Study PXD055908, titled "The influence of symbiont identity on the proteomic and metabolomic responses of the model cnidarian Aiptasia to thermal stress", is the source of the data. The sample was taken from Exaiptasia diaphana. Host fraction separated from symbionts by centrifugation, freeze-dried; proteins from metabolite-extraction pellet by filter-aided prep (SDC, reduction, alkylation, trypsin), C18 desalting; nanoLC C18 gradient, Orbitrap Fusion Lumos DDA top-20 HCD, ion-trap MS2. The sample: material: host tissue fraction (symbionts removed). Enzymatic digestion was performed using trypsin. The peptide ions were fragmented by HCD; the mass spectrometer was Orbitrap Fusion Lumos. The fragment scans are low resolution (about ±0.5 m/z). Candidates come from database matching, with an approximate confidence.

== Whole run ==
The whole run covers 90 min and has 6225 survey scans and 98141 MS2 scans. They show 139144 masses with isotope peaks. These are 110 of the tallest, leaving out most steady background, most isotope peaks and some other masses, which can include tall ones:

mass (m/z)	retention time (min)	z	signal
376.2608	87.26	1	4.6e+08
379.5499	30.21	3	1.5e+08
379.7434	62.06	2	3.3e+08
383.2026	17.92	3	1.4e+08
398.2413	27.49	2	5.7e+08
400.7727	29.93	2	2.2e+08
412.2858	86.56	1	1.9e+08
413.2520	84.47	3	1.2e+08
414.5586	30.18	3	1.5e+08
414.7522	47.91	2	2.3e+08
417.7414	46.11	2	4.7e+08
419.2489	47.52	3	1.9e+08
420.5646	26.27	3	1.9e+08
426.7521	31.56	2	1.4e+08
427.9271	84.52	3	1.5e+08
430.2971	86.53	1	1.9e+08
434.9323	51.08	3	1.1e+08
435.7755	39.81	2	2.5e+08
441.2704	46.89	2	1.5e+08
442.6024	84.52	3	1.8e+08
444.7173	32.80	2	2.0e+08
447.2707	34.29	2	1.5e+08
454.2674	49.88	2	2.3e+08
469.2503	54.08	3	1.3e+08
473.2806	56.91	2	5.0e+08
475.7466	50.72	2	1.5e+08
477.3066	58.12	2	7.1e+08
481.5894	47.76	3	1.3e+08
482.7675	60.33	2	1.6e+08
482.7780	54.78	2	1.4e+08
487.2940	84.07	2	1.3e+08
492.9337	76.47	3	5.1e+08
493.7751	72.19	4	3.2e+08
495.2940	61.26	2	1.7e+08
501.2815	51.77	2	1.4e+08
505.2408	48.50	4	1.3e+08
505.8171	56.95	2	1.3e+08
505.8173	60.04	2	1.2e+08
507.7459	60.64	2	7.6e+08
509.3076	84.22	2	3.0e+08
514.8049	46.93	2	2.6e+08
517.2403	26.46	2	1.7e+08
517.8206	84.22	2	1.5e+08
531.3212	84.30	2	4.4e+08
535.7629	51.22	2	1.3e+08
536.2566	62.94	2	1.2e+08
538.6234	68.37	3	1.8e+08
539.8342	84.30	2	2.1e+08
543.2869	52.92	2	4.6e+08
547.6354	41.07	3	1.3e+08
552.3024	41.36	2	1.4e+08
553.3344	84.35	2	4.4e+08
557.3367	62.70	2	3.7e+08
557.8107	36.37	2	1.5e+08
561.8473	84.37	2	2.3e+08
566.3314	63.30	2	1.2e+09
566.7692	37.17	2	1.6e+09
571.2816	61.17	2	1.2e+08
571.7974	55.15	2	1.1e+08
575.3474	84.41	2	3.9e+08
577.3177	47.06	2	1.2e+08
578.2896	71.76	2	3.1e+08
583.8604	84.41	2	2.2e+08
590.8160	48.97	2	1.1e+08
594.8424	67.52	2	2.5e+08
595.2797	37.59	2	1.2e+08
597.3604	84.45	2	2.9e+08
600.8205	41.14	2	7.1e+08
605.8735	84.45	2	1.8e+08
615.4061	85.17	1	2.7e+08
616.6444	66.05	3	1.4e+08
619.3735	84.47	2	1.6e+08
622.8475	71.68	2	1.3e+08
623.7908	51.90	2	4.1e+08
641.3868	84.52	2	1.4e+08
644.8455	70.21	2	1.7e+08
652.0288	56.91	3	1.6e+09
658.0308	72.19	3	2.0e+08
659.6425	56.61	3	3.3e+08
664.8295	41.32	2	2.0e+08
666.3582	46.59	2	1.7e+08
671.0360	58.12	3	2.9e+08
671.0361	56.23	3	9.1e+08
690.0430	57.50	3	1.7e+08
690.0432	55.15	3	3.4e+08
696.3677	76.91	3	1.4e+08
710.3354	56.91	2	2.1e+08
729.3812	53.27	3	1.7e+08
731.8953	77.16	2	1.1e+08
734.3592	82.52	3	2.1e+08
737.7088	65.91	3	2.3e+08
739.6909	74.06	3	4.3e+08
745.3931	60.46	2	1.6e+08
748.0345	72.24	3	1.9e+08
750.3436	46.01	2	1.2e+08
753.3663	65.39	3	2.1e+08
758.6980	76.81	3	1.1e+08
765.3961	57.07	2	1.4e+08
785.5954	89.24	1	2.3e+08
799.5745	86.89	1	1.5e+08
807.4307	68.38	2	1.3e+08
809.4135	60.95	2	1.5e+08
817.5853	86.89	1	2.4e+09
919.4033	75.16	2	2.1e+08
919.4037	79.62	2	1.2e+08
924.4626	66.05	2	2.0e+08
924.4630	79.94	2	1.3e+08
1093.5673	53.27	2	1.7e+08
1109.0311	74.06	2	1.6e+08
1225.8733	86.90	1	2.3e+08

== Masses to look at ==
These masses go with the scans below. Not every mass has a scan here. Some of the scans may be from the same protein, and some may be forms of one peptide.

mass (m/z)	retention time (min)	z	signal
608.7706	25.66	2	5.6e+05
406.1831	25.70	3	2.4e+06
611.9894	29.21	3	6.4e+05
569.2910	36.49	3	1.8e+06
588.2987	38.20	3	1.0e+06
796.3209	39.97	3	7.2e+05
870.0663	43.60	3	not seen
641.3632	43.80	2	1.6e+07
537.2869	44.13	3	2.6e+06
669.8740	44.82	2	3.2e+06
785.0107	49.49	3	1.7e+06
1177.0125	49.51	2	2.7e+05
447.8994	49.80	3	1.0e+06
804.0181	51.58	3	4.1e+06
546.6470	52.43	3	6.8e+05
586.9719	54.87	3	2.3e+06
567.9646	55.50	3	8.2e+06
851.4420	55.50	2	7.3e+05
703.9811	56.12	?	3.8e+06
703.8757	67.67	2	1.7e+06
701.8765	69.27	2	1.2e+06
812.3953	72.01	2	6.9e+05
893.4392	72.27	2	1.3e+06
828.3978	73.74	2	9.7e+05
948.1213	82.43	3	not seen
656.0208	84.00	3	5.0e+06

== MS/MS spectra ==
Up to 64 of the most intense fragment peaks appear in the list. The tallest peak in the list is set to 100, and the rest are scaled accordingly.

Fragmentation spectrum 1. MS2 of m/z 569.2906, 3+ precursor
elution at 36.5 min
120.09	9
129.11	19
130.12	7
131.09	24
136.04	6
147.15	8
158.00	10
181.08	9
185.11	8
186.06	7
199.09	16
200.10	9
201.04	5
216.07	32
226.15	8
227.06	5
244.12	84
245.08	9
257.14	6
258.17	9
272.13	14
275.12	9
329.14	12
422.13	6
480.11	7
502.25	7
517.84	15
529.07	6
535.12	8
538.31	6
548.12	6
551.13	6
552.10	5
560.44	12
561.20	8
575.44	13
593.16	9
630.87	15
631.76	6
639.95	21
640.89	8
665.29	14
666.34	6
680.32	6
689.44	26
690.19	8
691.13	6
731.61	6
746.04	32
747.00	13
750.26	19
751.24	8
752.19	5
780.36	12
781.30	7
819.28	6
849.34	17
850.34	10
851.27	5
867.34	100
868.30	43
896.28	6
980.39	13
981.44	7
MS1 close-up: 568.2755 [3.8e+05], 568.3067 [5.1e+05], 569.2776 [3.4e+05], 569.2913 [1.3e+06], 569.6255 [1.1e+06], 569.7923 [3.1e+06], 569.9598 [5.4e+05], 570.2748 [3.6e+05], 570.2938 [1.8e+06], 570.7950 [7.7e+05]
Marked peaks: 158.00 -> y1-NH3, 199.09 -> b2-NH3, 216.07 -> b2, 329.14 -> b3, 422.13 -> y3, 517.84 -> y9 2+, 535.12 -> y4, 575.44 -> y10 2+, 630.87 -> y11-H2O 2+, 639.95 -> y11 2+, 689.44 -> y12 2+, 746.04 -> y13 2+, 750.26 -> y6, 751.24 -> y6 13C, 849.34 -> y7, 850.34 -> y7 13C
Proposed peptides:
- SQLVEDGKVNTIC[Carbamidomethyl]SR (99%)

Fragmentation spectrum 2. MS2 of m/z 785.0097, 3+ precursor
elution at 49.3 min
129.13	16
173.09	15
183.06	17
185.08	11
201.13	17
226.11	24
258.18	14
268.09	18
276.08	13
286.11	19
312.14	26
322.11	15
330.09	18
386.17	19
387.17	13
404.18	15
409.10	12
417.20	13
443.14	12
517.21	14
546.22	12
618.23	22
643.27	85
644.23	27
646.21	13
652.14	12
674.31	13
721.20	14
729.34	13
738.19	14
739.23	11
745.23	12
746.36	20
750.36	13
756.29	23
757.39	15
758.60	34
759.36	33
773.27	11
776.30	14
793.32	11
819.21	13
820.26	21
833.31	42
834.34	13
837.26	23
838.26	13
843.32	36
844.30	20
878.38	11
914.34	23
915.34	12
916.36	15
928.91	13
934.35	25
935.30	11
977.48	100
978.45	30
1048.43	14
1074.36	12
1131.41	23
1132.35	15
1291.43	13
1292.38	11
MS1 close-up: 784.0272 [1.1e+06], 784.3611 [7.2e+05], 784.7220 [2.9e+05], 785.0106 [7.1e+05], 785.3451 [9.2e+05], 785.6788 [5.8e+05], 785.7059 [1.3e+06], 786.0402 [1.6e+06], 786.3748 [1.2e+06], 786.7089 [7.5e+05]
Marked peaks: 322.11 -> y5 2+, 409.10 -> b3, 417.20 -> y3, 546.22 -> y4, 643.27 -> y5, 644.23 -> y5 13C, 646.21 -> y11 2+, 721.20 -> b7-NH3, 738.19 -> b7, 756.29 -> y6, 758.60 -> y13 2+, 819.21 -> b8-H2O, 820.26 -> b8-NH3, 837.26 -> b8, 838.26 -> b8 13C, 843.32 -> y7, 844.30 -> y7 13C, 914.34 -> y8, 915.34 -> y8 13C, 916.36 -> y16 2+ or b9-H2O, 934.35 -> b9, 935.30 -> b9 13C, 1074.36 -> y9, 1131.41 -> y10, 1132.35 -> y10 13C, 1291.43 -> y11, 1292.38 -> y11 13C
Proposed peptides:
- M[Oxidation]NFGGSQVPQC[Carbamidomethyl]GC[Carbamidomethyl]ASLPENQR (99%)

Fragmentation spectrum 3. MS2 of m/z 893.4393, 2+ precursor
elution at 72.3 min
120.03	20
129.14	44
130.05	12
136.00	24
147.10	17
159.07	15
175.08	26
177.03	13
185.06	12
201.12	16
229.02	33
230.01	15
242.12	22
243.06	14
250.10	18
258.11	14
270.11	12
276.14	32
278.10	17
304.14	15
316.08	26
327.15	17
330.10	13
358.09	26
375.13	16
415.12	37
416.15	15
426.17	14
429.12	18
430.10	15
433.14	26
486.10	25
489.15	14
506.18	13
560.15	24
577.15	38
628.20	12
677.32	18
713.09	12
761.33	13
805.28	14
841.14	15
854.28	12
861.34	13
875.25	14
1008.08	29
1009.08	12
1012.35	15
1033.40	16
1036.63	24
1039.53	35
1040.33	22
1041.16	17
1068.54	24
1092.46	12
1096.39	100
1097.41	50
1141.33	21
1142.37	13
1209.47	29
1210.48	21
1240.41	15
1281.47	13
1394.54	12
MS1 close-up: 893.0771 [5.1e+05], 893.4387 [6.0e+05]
Marked peaks: 120.03 -> imm F, 136.00 -> imm Y, 175.08 -> y1, 201.12 -> a2, 229.02 -> b2, 270.11 -> y2-H2O, 375.13 -> b3-NH3, 489.15 -> b4-NH3, 506.18 -> b4, 560.15 -> b5-NH3, 577.15 -> b5, 677.32 -> y6, 805.28 -> y7, 1039.53 -> y9, 1092.46 -> b10-NH3, 1096.39 -> y10, 1097.41 -> y10 13C, 1209.47 -> y11, 1210.48 -> y11 13C, 1394.54 -> y13
Proposed peptides:
- [Carbamidomethyl]-NGYNALGFSQGGQFLR (60%)

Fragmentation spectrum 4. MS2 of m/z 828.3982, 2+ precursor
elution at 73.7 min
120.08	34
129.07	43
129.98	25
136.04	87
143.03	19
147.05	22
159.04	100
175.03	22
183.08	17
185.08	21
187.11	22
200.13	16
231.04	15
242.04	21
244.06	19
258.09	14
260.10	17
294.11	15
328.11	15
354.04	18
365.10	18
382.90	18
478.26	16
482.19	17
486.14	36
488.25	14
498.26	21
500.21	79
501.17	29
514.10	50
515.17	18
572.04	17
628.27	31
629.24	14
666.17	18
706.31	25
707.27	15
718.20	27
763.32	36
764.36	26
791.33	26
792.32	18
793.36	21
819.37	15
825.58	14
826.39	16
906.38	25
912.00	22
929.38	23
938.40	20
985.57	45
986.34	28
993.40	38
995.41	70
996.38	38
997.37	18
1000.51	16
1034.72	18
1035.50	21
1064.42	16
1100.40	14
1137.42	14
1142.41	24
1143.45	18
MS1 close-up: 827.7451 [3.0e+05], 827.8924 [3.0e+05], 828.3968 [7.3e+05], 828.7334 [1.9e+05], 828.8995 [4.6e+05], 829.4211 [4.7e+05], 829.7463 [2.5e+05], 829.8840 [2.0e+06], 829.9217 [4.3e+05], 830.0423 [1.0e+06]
Marked peaks: 120.08 -> imm F, 129.07 -> y1-H2O, 136.04 -> imm Y, 147.05 -> y1, 159.04 -> imm W, 200.13 -> y2-H2O, 328.11 -> b3 or y3-H2O, 482.19 -> y5-H2O, 486.14 -> a4, 498.26 -> y9 2+, 500.21 -> y5, 501.17 -> y5 13C, 514.10 -> b4, 515.17 -> b4 13C, 628.27 -> y6, 629.24 -> y6 13C, 718.20 -> b6, 791.33 -> y7, 819.37 -> prec-H2O 2+, 938.40 -> y8, 995.41 -> y9, 996.38 -> y9 13C, 1142.41 -> y10, 1143.45 -> y10 13C
Proposed peptides:
- [Gln->pyro-Glu]-QSEWFGFYKPGQAK (99%)

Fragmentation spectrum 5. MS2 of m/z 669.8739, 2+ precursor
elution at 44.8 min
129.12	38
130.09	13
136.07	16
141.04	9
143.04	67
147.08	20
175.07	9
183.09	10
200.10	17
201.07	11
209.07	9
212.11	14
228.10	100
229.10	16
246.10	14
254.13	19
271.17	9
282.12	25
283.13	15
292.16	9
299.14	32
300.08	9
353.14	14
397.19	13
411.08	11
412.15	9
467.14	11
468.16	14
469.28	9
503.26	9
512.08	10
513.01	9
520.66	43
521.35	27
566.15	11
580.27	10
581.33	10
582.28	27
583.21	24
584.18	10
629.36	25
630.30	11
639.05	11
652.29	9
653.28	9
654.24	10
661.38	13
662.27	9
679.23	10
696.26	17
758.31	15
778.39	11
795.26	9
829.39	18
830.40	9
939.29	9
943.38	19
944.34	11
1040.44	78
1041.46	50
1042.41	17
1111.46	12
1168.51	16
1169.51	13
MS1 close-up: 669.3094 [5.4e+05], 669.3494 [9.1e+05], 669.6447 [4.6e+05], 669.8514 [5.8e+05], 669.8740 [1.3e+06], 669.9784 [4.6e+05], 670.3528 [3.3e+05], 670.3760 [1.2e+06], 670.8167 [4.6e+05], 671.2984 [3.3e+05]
Marked peaks: 129.12 -> y1-H2O, 143.04 -> a1, 147.08 -> y1, 200.10 -> a2, 228.10 -> b2, 246.10 -> y2, 271.17 -> a3, 299.14 -> b3, 520.66 -> y10 2+, 629.36 -> y6, 630.30 -> y6 13C, 758.31 -> y7, 829.39 -> y8, 830.40 -> y8 13C, 943.38 -> y9, 944.34 -> y9 13C, 1040.44 -> y10, 1041.46 -> y10 13C, 1111.46 -> y11, 1168.51 -> y12, 1169.51 -> y12 13C
Proposed peptides:
- [Carbamidomethyl]-LGAPNAEGNIVVK (85%)

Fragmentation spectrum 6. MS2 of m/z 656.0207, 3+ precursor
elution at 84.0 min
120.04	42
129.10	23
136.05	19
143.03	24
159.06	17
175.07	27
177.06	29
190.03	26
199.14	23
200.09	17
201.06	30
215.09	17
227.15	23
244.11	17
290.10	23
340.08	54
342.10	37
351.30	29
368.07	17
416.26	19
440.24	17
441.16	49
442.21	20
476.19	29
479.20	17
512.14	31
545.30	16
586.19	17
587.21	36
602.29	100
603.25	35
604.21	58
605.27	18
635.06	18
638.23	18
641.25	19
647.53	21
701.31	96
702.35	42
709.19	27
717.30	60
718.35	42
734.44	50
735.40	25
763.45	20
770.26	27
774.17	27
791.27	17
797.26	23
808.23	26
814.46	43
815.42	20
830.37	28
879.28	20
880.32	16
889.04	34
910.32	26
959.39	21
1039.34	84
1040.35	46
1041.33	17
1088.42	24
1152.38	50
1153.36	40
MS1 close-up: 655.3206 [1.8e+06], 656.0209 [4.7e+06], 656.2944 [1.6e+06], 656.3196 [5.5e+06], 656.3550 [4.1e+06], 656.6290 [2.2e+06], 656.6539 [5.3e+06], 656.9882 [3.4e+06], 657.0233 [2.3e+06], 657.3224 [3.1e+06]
Marked peaks: 175.07 -> y1, 190.03 -> b1, 351.30 -> y6 2+, 416.26 -> y3, 479.20 -> y12 3+, 545.30 -> y4, 602.29 -> y5, 603.25 -> y5 13C, 701.31 -> y6, 702.35 -> y6 13C, 797.26 -> b6, 814.46 -> y7, 815.42 -> y7 13C, 889.04 -> y15 2+, 910.32 -> b7, 1039.34 -> b8, 1040.35 -> b8 13C, 1152.38 -> b9, 1153.36 -> b9 13C
Proposed peptides:
- [Acetyl]-M[Oxidation]NVQHEIELLVGELKR (99%)

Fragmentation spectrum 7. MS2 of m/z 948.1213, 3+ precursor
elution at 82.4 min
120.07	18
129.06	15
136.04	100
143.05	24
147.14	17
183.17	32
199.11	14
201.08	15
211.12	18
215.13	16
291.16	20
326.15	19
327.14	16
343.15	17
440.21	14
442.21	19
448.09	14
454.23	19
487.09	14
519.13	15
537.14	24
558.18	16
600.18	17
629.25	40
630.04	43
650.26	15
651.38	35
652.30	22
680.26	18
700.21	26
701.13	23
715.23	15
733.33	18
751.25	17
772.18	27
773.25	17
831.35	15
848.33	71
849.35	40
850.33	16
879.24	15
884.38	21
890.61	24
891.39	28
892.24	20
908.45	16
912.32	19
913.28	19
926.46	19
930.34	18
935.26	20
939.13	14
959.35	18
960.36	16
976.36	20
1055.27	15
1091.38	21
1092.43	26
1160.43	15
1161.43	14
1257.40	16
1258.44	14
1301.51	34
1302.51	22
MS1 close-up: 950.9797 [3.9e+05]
Marked peaks: none made
Proposed peptides: unassigned

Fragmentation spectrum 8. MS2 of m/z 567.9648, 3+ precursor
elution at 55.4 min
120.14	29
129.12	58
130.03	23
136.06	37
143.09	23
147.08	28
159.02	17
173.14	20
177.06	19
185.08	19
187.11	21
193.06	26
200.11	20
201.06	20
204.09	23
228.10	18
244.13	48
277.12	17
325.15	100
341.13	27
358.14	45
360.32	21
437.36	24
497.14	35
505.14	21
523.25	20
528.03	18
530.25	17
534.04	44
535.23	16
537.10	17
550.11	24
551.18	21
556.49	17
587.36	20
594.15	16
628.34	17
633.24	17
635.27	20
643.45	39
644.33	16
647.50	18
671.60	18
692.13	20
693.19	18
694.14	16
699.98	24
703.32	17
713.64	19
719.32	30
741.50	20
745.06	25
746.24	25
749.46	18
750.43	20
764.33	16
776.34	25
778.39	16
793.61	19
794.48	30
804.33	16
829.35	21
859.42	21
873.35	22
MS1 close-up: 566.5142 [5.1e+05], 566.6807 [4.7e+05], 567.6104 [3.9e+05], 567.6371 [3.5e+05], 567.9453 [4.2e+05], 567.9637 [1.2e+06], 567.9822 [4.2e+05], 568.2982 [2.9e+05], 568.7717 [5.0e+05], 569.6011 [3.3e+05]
Marked peaks: 120.14 -> imm F, 129.12 -> y1-H2O, 136.06 -> imm Y, 147.08 -> y1, 193.06 -> a2, 277.12 -> y2-NH3, 360.32 -> y6 2+, 437.36 -> y8 2+, 523.25 -> y4, 528.03 -> b5, 692.13 -> y13 2+, 719.32 -> y6, 741.50 -> y14 2+, 776.34 -> y7, 778.39 -> b15 2+, 829.35 -> b8, 873.35 -> y8
Proposed peptides:
- GYVAHPGFPGPVTQFK (99%)

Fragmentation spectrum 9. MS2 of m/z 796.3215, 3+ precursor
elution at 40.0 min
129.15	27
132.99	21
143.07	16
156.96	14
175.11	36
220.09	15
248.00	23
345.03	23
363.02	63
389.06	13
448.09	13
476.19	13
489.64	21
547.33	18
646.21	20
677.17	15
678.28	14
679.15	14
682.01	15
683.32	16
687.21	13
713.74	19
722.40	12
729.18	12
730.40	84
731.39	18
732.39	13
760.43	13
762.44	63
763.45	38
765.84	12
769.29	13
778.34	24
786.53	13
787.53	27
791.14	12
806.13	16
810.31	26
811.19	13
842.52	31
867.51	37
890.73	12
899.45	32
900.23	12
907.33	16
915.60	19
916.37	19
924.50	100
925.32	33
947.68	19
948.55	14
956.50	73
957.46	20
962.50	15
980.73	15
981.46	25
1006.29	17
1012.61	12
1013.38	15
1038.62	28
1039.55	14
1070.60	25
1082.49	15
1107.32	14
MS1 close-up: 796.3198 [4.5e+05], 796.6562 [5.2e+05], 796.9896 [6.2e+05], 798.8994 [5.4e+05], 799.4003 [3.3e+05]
Marked peaks: 132.99 -> a1, 175.11 -> y1, 220.09 -> a2, 248.00 -> b2, 345.03 -> b3-H2O, 363.02 -> b3, 476.19 -> b4 or y4-H2O, 547.33 -> y9 2+, 687.21 -> b6-NH3, 713.74 -> y12 2+, 762.44 -> y13 2+, 842.52 -> y14 2+, 899.45 -> y15 2+, 956.50 -> y16 2+, 1013.38 -> y17 2+, 1070.60 -> y18 2+, 1107.32 -> b19 2+
Proposed peptides:
- C[Carbamidomethyl]SDINNC[Carbamidomethyl]PAM[Oxidation]DDDRNVGFDR (99%)

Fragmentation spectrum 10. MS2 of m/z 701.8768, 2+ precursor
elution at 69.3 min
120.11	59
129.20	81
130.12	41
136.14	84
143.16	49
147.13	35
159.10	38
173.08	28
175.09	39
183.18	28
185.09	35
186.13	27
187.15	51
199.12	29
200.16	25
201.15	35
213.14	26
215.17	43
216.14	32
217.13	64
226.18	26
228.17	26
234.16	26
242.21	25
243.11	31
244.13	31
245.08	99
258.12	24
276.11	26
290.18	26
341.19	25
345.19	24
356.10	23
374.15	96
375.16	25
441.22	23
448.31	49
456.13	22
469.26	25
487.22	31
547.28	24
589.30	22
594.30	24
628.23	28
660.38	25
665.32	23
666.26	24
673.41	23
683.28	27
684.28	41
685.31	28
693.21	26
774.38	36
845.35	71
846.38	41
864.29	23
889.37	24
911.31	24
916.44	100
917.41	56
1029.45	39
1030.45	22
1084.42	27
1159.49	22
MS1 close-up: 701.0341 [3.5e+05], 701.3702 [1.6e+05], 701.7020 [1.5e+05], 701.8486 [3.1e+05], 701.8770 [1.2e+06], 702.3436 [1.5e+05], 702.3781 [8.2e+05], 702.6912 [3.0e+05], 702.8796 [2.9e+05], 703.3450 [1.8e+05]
Marked peaks: 129.20 -> y1-H2O, 147.13 -> y1, 217.13 -> a2, 234.16 -> y2, 245.08 -> b2, 356.10 -> b3-H2O, 374.15 -> b3, 375.16 -> b3 13C, 448.31 -> y4, 469.26 -> b4-H2O, 487.22 -> b4, 547.28 -> y5, 660.38 -> y6, 774.38 -> y7, 845.35 -> y8, 846.38 -> y8 13C, 916.44 -> y9, 917.41 -> y9 13C, 1029.45 -> y10, 1030.45 -> y10 13C
Proposed peptides:
- DEELAANLVTLSK (99%)

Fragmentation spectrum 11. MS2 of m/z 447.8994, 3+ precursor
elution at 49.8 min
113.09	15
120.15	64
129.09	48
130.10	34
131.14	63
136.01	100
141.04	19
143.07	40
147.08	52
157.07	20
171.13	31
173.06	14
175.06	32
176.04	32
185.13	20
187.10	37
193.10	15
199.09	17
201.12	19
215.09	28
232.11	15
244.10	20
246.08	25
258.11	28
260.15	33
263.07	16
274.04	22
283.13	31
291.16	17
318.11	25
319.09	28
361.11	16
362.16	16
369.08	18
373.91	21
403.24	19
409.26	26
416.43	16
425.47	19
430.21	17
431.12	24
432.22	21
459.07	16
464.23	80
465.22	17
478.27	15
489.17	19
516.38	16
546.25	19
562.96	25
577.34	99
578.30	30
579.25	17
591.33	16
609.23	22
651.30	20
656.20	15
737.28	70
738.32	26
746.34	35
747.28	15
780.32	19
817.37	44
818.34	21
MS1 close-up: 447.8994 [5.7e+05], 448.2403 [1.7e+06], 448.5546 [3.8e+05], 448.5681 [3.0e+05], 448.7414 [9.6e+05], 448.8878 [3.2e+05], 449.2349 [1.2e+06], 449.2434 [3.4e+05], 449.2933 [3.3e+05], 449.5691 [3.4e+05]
Marked peaks: 120.15 -> imm F, 136.01 -> imm Y, 157.07 -> y1-H2O, 175.06 -> y1, 283.13 -> a2, 373.91 -> y6 2+, 409.26 -> y7 2+, 431.12 -> y3, 459.07 -> y8 2+, 516.38 -> y9 2+, 546.25 -> y4, 746.34 -> y6, 747.28 -> y6 13C, 817.37 -> y7, 818.34 -> y7 13C
Proposed peptides:
- YFDVASLDQKR (99%)

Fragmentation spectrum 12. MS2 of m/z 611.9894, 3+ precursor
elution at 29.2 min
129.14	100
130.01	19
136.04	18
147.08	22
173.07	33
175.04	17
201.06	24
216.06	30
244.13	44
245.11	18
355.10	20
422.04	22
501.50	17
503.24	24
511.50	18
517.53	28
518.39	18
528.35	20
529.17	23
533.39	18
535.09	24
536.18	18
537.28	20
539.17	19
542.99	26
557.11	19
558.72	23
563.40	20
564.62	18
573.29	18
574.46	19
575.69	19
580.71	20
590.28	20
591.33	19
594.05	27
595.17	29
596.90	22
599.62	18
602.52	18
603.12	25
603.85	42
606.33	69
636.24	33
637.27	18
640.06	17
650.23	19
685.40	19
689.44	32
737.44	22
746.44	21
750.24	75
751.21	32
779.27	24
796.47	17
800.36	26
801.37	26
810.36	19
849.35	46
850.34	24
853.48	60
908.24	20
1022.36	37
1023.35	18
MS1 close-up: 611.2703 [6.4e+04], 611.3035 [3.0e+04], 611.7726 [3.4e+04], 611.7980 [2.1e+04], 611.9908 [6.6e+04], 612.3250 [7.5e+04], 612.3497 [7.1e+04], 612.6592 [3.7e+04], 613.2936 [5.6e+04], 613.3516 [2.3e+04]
Compared with scan 1, the neutral mass is about 128.10 Da heavier. The peaks in common include scan 1's y3, y4, y6, y7, y11 2+ and y12 2+. Moved by the same mass, divided by the ion's charge: scan 1's y13 2+ to 810.36 (y14 2+ here).
Marked peaks: 173.07 -> b3 2+, 175.04 -> y1, 216.06 -> b2, 422.04 -> y3, 535.09 -> y4, 542.99 -> b10 2+, 636.24 -> y5, 637.27 -> y5 13C, 640.06 -> y11 2+, 650.23 -> b12 2+, 685.40 -> b6, 689.44 -> y12 2+, 750.24 -> y6, 751.21 -> y6 13C, 800.36 -> b7, 810.36 -> y14 2+, 849.35 -> y7, 850.34 -> y7 13C, 853.48 -> y15 2+
Proposed peptides:
- KSQLVEDGKVNTIC[Carbamidomethyl]SR (99%)

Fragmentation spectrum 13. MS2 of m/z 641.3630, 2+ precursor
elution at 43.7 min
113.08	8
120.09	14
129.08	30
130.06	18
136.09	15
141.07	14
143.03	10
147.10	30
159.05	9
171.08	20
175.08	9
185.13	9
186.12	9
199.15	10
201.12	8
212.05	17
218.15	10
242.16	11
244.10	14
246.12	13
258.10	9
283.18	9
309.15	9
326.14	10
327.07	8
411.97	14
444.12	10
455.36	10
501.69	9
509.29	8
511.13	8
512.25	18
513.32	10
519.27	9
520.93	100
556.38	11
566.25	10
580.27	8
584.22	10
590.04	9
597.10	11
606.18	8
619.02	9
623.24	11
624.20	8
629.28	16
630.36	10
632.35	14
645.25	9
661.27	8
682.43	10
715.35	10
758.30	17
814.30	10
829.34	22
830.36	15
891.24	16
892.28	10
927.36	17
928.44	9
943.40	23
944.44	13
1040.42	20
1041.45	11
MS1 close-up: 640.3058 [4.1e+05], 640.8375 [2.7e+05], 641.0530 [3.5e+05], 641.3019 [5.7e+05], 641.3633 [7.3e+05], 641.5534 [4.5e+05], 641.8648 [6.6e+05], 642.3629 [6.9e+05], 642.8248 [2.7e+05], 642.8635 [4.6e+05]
Against scan 5, the neutral mass is about 57.02 Da lighter. Shared peaks include that scan's y1, y2, y6, y7, y8, y9, y10 and y10 2+. Shifted by that mass: scan 5's b2 to 171.08, b3 to 242.16.
Marked peaks: 143.03 -> a2, 147.10 -> y1, 171.08 -> b2, 242.16 -> b3, 246.12 -> y2, 520.93 -> y10 2+, 556.38 -> y11 2+, 629.28 -> y6, 632.35 -> prec-H2O 2+, 758.30 -> y7, 829.34 -> y8, 943.40 -> y9, 944.44 -> y9 13C, 1040.42 -> y10, 1041.45 -> y10 13C
Proposed peptides:
- LGAPNAEGNIVVK (99%)

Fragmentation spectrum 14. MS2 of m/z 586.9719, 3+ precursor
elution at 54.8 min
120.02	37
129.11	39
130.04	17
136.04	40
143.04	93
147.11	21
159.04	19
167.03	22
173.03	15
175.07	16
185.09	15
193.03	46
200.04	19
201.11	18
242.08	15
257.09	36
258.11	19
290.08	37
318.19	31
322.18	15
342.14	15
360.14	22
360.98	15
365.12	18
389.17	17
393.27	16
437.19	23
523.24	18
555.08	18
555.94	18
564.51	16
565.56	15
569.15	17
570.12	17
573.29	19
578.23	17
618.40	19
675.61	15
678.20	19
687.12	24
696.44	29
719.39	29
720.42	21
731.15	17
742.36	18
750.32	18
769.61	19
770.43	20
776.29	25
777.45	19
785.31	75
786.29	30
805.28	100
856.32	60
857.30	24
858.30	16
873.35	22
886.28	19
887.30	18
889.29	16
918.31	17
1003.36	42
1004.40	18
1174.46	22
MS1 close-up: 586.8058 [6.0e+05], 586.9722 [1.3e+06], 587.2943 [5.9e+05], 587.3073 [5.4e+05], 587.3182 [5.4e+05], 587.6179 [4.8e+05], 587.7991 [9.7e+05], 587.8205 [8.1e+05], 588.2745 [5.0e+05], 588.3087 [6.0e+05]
Compared with scan 8, the neutral mass is about 57.02 Da heavier. Recurring here: scan 8's y1, y4, y6, y6 2+, y7, y8 and y8 2+. Moved by the same mass: scan 8's b8 to 886.28.
Marked peaks: 120.02 -> imm F, 129.11 -> y1-H2O, 136.04 -> imm Y, 147.11 -> y1, 193.03 -> a2, 360.14 -> y6 2+, 437.19 -> y8 2+, 523.24 -> y4, 569.15 -> b11 2+, 719.39 -> y6, 776.29 -> y7, 873.35 -> y8, 886.28 -> b8, 1174.46 -> y11
Proposed peptides:
- GYVAH[Carbamidomethyl]PGFPGPVTQFK (60%)
- [Carbamidomethyl]-GYVAHPGFPGPVTQFK (10%)
The site of the modification is ambiguous.

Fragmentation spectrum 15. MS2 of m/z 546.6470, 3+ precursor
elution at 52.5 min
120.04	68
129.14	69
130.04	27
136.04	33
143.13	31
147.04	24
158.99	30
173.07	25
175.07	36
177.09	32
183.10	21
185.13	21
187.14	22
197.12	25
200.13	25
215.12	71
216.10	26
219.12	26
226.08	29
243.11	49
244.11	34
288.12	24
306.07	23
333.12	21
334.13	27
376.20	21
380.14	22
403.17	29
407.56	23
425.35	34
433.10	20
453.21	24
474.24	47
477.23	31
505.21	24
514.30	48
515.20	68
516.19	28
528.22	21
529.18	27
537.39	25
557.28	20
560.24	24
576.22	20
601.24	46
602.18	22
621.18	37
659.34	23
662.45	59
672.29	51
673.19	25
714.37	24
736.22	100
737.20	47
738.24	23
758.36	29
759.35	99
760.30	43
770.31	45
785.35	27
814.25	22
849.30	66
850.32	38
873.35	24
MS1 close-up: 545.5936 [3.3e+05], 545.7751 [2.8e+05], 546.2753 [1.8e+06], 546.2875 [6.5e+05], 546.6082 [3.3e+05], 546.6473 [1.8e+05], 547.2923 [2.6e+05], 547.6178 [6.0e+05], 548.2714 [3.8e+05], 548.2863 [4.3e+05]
Marked peaks: 173.07 -> b2, 175.07 -> y1, 226.08 -> b3-H2O, 474.24 -> b10-H2O 2+, 557.28 -> y9 2+, 560.24 -> y4, 659.34 -> b13-H2O 2+, 662.45 -> y11 2+, 770.31 -> y6
Proposed peptides:
- ATAAPLELTPLEQKR (90%)

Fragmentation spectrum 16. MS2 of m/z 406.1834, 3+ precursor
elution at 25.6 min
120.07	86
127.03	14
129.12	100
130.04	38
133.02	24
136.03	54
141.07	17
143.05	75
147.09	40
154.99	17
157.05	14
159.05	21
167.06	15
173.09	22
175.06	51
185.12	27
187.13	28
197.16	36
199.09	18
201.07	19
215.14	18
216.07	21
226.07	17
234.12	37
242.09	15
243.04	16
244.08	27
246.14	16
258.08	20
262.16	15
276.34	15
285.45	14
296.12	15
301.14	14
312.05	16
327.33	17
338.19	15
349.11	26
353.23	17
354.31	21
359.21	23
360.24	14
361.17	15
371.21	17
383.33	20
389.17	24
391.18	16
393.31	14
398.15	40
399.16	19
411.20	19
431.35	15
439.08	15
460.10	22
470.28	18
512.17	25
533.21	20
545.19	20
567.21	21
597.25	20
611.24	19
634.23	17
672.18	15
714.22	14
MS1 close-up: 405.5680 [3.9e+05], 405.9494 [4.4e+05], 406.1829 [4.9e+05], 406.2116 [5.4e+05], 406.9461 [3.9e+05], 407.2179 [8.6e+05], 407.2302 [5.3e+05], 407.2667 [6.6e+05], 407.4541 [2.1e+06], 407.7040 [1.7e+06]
Marked peaks: 120.07 -> imm F, 129.12 -> y1-H2O, 136.03 -> imm Y, 147.09 -> y1, 175.06 -> y3 2+, 216.07 -> a2 or y2-H2O, 226.07 -> b2-H2O, 234.12 -> y2, 244.08 -> b2, 349.11 -> y3, 353.23 -> b6 2+, 398.15 -> b4, 512.17 -> y4, 545.19 -> b5, 672.18 -> y5
Proposed peptides:
- KDPGFC[Carbamidomethyl]YDSK (99%)

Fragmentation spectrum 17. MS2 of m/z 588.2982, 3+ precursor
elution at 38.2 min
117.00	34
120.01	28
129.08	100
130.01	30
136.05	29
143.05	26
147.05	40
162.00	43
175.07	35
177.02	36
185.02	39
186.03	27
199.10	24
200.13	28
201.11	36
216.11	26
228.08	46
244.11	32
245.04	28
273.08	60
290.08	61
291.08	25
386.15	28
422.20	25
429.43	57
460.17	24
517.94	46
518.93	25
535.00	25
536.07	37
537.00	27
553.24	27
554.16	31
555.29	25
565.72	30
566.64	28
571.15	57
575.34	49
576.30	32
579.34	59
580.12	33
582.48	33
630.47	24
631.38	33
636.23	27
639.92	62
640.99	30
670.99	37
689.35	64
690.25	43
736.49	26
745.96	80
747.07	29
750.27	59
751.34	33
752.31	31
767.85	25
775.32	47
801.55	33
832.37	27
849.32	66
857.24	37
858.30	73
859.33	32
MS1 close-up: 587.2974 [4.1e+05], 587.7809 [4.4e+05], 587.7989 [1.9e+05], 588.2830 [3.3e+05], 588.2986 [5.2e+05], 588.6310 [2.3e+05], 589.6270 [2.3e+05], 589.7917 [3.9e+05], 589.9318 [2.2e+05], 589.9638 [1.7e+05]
Compared with scan 1, the neutral mass is about 57.02 Da heavier. Recurring here: that scan's y4, y6, y7, y9 2+, y10 2+, y11 2+, y12 2+ and y13 2+. Moved by the same mass: that scan's b2 to 273.08, b3 to 386.15.
Marked peaks: 117.00 -> a1, 175.07 -> y1, 273.08 -> b2, 386.15 -> b3, 422.20 -> y3, 460.17 -> y12 3+, 517.94 -> y9 2+, 535.00 -> y4, 575.34 -> y10 2+, 582.48 -> prec-H2O 3+, 636.23 -> y5, 639.92 -> y11 2+, 689.35 -> y12 2+, 745.96 -> y13 2+, 750.27 -> y6, 832.37 -> y7-NH3, 849.32 -> y7
Proposed peptides:
- [Carbamidomethyl]-SQLVEDGKVNTIC[Carbamidomethyl]SR (65%)

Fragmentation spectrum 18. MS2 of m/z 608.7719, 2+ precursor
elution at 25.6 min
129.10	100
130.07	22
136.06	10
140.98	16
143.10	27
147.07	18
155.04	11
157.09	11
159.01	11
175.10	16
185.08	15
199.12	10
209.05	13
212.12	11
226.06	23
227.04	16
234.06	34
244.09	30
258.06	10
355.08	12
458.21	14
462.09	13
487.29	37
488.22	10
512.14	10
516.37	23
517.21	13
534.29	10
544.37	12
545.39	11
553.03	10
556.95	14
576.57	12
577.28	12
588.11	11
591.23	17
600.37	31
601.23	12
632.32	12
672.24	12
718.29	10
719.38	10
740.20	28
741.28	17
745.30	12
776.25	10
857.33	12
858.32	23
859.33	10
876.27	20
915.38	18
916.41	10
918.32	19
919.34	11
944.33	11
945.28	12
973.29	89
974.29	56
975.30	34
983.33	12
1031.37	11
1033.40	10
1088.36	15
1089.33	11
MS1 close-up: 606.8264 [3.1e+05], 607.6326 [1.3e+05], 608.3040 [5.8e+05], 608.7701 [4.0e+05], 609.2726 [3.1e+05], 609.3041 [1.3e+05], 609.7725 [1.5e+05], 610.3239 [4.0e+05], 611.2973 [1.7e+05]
The same neutral mass as scan 16, at another charge and at about the same time. The peaks in common include scan 16's b2, y1, y2, y4 and y5.
Marked peaks: 129.10 -> y1-H2O, 136.06 -> imm Y, 147.07 -> y1, 226.06 -> b2-H2O, 234.06 -> y2, 244.09 -> b2, 487.29 -> y8 2+, 512.14 -> y4, 672.24 -> y5, 858.32 -> y7-H2O, 859.33 -> y7-H2O 13C, 876.27 -> y7, 973.29 -> y8, 974.29 -> y8 13C, 983.33 -> b8, 1088.36 -> y9, 1089.33 -> y9 13C
Proposed peptides:
- KDPGFC[Carbamidomethyl]YDSK (99%)

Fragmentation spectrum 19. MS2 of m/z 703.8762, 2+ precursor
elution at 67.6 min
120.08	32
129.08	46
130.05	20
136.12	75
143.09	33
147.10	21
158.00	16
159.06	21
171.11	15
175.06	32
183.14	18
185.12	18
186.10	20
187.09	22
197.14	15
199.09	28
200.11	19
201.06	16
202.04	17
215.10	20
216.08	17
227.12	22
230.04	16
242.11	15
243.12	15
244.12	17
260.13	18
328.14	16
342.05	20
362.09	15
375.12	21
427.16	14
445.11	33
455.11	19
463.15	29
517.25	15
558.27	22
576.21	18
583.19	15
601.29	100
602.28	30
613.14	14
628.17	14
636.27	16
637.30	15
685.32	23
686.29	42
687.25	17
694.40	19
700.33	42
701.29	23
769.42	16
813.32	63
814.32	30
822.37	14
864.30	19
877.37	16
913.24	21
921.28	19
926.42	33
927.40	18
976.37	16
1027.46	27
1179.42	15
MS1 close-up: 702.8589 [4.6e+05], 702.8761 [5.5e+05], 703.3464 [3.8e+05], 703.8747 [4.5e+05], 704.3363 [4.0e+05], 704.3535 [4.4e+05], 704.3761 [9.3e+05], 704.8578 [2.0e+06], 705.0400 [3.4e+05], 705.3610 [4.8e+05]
Marked peaks: 129.08 -> y1-H2O, 136.12 -> imm Y, 147.10 -> y1, 199.09 -> b2-H2O, 242.11 -> y2-H2O, 260.13 -> y2, 362.09 -> b3-H2O, 375.12 -> y3, 463.15 -> b4-H2O, 576.21 -> b5-H2O, 583.19 -> y5-H2O, 601.29 -> y5, 602.28 -> y5 13C, 700.33 -> y6, 701.29 -> y6 13C, 813.32 -> y7, 814.32 -> y7 13C, 926.42 -> y8, 927.40 -> y8 13C, 1027.46 -> y9
Proposed peptides:
- ESYTIIVPEDLK (99%)

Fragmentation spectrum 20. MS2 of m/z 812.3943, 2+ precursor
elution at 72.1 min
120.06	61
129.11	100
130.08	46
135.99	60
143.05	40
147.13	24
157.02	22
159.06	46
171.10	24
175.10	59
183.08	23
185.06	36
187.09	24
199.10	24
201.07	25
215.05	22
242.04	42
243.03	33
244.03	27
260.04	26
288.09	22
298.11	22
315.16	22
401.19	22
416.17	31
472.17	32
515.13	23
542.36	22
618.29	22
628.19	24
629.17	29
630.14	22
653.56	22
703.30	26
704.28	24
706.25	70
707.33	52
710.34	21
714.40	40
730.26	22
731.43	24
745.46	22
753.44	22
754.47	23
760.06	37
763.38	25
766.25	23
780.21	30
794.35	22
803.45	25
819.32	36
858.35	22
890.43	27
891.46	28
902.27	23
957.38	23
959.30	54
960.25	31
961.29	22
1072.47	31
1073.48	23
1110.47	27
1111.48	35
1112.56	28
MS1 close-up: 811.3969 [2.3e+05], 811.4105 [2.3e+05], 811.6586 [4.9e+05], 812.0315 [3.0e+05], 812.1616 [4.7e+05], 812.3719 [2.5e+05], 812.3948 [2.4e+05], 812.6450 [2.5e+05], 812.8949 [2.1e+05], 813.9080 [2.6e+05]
Marked peaks: none made
Proposed peptides: unidentified

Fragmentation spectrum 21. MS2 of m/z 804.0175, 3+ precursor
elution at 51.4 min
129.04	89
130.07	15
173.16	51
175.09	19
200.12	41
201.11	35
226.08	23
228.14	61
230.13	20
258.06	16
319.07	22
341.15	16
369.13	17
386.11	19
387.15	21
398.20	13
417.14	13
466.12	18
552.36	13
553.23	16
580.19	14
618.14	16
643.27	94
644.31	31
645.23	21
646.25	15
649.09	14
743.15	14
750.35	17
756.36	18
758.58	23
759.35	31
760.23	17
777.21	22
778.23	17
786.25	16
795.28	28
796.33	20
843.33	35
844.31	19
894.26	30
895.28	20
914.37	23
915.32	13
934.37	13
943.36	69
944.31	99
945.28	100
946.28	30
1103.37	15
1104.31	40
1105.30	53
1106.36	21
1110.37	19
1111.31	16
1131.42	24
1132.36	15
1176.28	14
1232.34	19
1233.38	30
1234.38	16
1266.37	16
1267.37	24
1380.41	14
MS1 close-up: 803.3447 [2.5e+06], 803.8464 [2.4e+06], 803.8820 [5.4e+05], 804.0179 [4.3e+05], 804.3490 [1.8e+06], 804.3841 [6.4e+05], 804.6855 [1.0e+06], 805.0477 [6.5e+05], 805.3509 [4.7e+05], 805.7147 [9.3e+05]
Against scan 2, the neutral mass is about 57.02 Da heavier. Recurring here: that scan's y3, y5, y6, y7, y8 and y10. Moved by the same mass: scan 2's b3 to 466.12, b7 to 795.28, b8 to 894.26.
Marked peaks: 175.09 -> y1, 319.07 -> b2, 398.20 -> b7 2+, 417.14 -> y3, 466.12 -> b3, 580.19 -> b5, 643.27 -> y5, 644.31 -> y5 13C, 649.09 -> b6-H2O, 756.36 -> y6, 777.21 -> b7-H2O, 795.28 -> b7, 843.33 -> y7, 844.31 -> y7 13C, 894.26 -> b8, 895.28 -> b8 13C, 914.37 -> y8, 915.32 -> y8 13C, 944.31 -> y17 2+, 1103.37 -> y20 2+, 1131.42 -> y10, 1132.36 -> y10 13C
Proposed peptides:
- [Carbamidomethyl]-M[Oxidation]NFGGSQVPQC[Carbamidomethyl]GC[Carbamidomethyl]ASLPENQR (70%)

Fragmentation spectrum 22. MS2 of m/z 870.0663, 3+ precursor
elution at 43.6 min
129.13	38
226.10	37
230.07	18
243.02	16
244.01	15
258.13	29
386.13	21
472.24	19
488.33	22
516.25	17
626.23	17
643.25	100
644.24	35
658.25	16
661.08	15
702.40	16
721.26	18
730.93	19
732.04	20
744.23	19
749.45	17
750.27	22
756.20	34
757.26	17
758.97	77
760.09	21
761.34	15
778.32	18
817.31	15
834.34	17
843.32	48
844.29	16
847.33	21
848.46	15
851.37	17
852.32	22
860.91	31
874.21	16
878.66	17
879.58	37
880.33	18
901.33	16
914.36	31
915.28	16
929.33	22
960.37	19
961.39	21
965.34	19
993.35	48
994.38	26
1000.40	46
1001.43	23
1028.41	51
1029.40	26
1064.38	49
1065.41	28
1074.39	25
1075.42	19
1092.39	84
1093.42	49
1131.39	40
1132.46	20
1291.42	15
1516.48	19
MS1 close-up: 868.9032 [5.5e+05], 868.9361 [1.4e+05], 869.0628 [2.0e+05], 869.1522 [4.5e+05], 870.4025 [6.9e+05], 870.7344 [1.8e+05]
Against scan 2, this peptide measures about 255.17 Da heavier. Shared peaks include scan 2's y5, y6, y7, y8, y9, y10, y11 and y13 2+. Shifted by that mass: scan 2's b7 to 993.35 (b9 here), b8 to 1092.39 (b10 here).
Marked peaks: 386.13 -> b3-NH3, 626.23 -> y5-NH3, 643.25 -> y5, 644.24 -> y5 13C, 721.26 -> b6, 756.20 -> y6, 757.26 -> y6 13C, 758.97 -> y13 2+, 778.32 -> b7, 843.32 -> y7, 844.29 -> y7 13C, 847.33 -> b8-H2O, 848.46 -> b8-H2O 13C, 914.36 -> y8, 915.28 -> y8 13C, 965.34 -> a9, 993.35 -> b9, 994.38 -> b9 13C, 1064.38 -> a10, 1074.39 -> y9, 1092.39 -> b10, 1093.42 -> b10 13C, 1131.39 -> y10, 1132.46 -> y10 13C, 1291.42 -> y11, 1516.48 -> y13
Proposed peptides:
- VRM[Oxidation]NFGGSQVPQC[Carbamidomethyl]GC[Carbamidomethyl]ASLPENQR (99%)

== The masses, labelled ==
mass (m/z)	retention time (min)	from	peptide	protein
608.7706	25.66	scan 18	KDPGFC[Carbamidomethyl]YDSK	CUB and zona pellucida-like domain-containing protein 1 (A0A913YRR3)
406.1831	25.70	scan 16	KDPGFC[Carbamidomethyl]YDSK	CUB and zona pellucida-like domain-containing protein 1 (A0A913YRR3)
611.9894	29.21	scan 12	KSQLVEDGKVNTIC[Carbamidomethyl]SR	CUB and zona pellucida-like domain-containing protein 1 (A0A913YRR3)
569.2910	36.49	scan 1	SQLVEDGKVNTIC[Carbamidomethyl]SR	CUB and zona pellucida-like domain-containing protein 1 (A0A913YRR3)
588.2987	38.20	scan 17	[Carbamidomethyl]-SQLVEDGKVNTIC[Carbamidomethyl]SR (uncertain)	CUB and zona pellucida-like domain-containing protein 1 (A0A913YRR3), if the peptide is right
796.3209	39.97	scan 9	C[Carbamidomethyl]SDINNC[Carbamidomethyl]PAM[Oxidation]DDDRNVGFDR	CUB and zona pellucida-like domain-containing protein 1 (A0A913YRR3)
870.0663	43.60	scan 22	VRM[Oxidation]NFGGSQVPQC[Carbamidomethyl]GC[Carbamidomethyl]ASLPENQR	CUB and zona pellucida-like domain-containing protein 1 (A0A913YRR3)
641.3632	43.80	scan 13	LGAPNAEGNIVVK	Costars domain-containing protein (A0A913WY05)
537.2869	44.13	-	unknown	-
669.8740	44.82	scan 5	[Carbamidomethyl]-LGAPNAEGNIVVK	Costars domain-containing protein (A0A913WY05)
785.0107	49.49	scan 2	M[Oxidation]NFGGSQVPQC[Carbamidomethyl]GC[Carbamidomethyl]ASLPENQR	CUB and zona pellucida-like domain-containing protein 1 (A0A913YRR3)
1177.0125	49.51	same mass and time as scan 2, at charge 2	M[Oxidation]NFGGSQVPQC[Carbamidomethyl]GC[Carbamidomethyl]ASLPENQR	CUB and zona pellucida-like domain-containing protein 1 (A0A913YRR3)
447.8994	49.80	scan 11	YFDVASLDQKR	Cytoplasmic aconitate hydratase (A0A913X679)
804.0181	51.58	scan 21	[Carbamidomethyl]-M[Oxidation]NFGGSQVPQC[Carbamidomethyl]GC[Carbamidomethyl]ASLPENQR (uncertain)	CUB and zona pellucida-like domain-containing protein 1 (A0A913YRR3), if the peptide is right
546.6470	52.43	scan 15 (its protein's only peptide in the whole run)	ATAAPLELTPLEQKR	glutaryl-CoA dehydrogenase (ETF) (A0A913WY04) (rests on one peptide)
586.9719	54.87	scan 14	GYVAH[Carbamidomethyl]PGFPGPVTQFK (uncertain)	CUB and zona pellucida-like domain-containing protein 1 (A0A913YRR3), if the peptide is right
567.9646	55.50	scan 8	GYVAHPGFPGPVTQFK	CUB and zona pellucida-like domain-containing protein 1 (A0A913YRR3)
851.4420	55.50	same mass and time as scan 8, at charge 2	GYVAHPGFPGPVTQFK	CUB and zona pellucida-like domain-containing protein 1 (A0A913YRR3)
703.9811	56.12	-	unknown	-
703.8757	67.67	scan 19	ESYTIIVPEDLK	Cytoplasmic aconitate hydratase (A0A913X679)
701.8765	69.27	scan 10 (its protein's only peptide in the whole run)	DEELAANLVTLSK	PDZ domain-containing protein (A0A913YCV7) (rests on one peptide)
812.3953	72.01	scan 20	unknown	-
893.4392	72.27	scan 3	[Carbamidomethyl]-NGYNALGFSQGGQFLR (uncertain)	Palmitoyl-protein thioesterase 1 (A0A913WYE7), if the peptide is right
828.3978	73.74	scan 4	[Gln->pyro-Glu]-QSEWFGFYKPGQAK	Palmitoyl-protein thioesterase 1 (A0A913WYE7)
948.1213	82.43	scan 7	unknown	-
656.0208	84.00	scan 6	[Acetyl]-M[Oxidation]NVQHEIELLVGELKR	Costars domain-containing protein (A0A913WY05)

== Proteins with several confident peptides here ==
- Scans 1, 2, 8, 9, 12, 16, 18 and 22: 7 peptides of CUB and zona pellucida-like domain-containing protein 1 (A0A913YRR3). These scans cover residues 143-158, 167-182, 206-238 and 273-292 of its 627 residues. Scans 14, 17 and 21 may belong here too.
- Scans 5, 6 and 13: 2 peptides of Costars domain-containing protein (A0A913WY05). These scans cover residues 1-29 of its 82 residues.
- Scans 11 and 19: 2 peptides of Cytoplasmic aconitate hydratase (A0A913X679). These scans cover residues 24-34 and 864-875 of its 921 residues.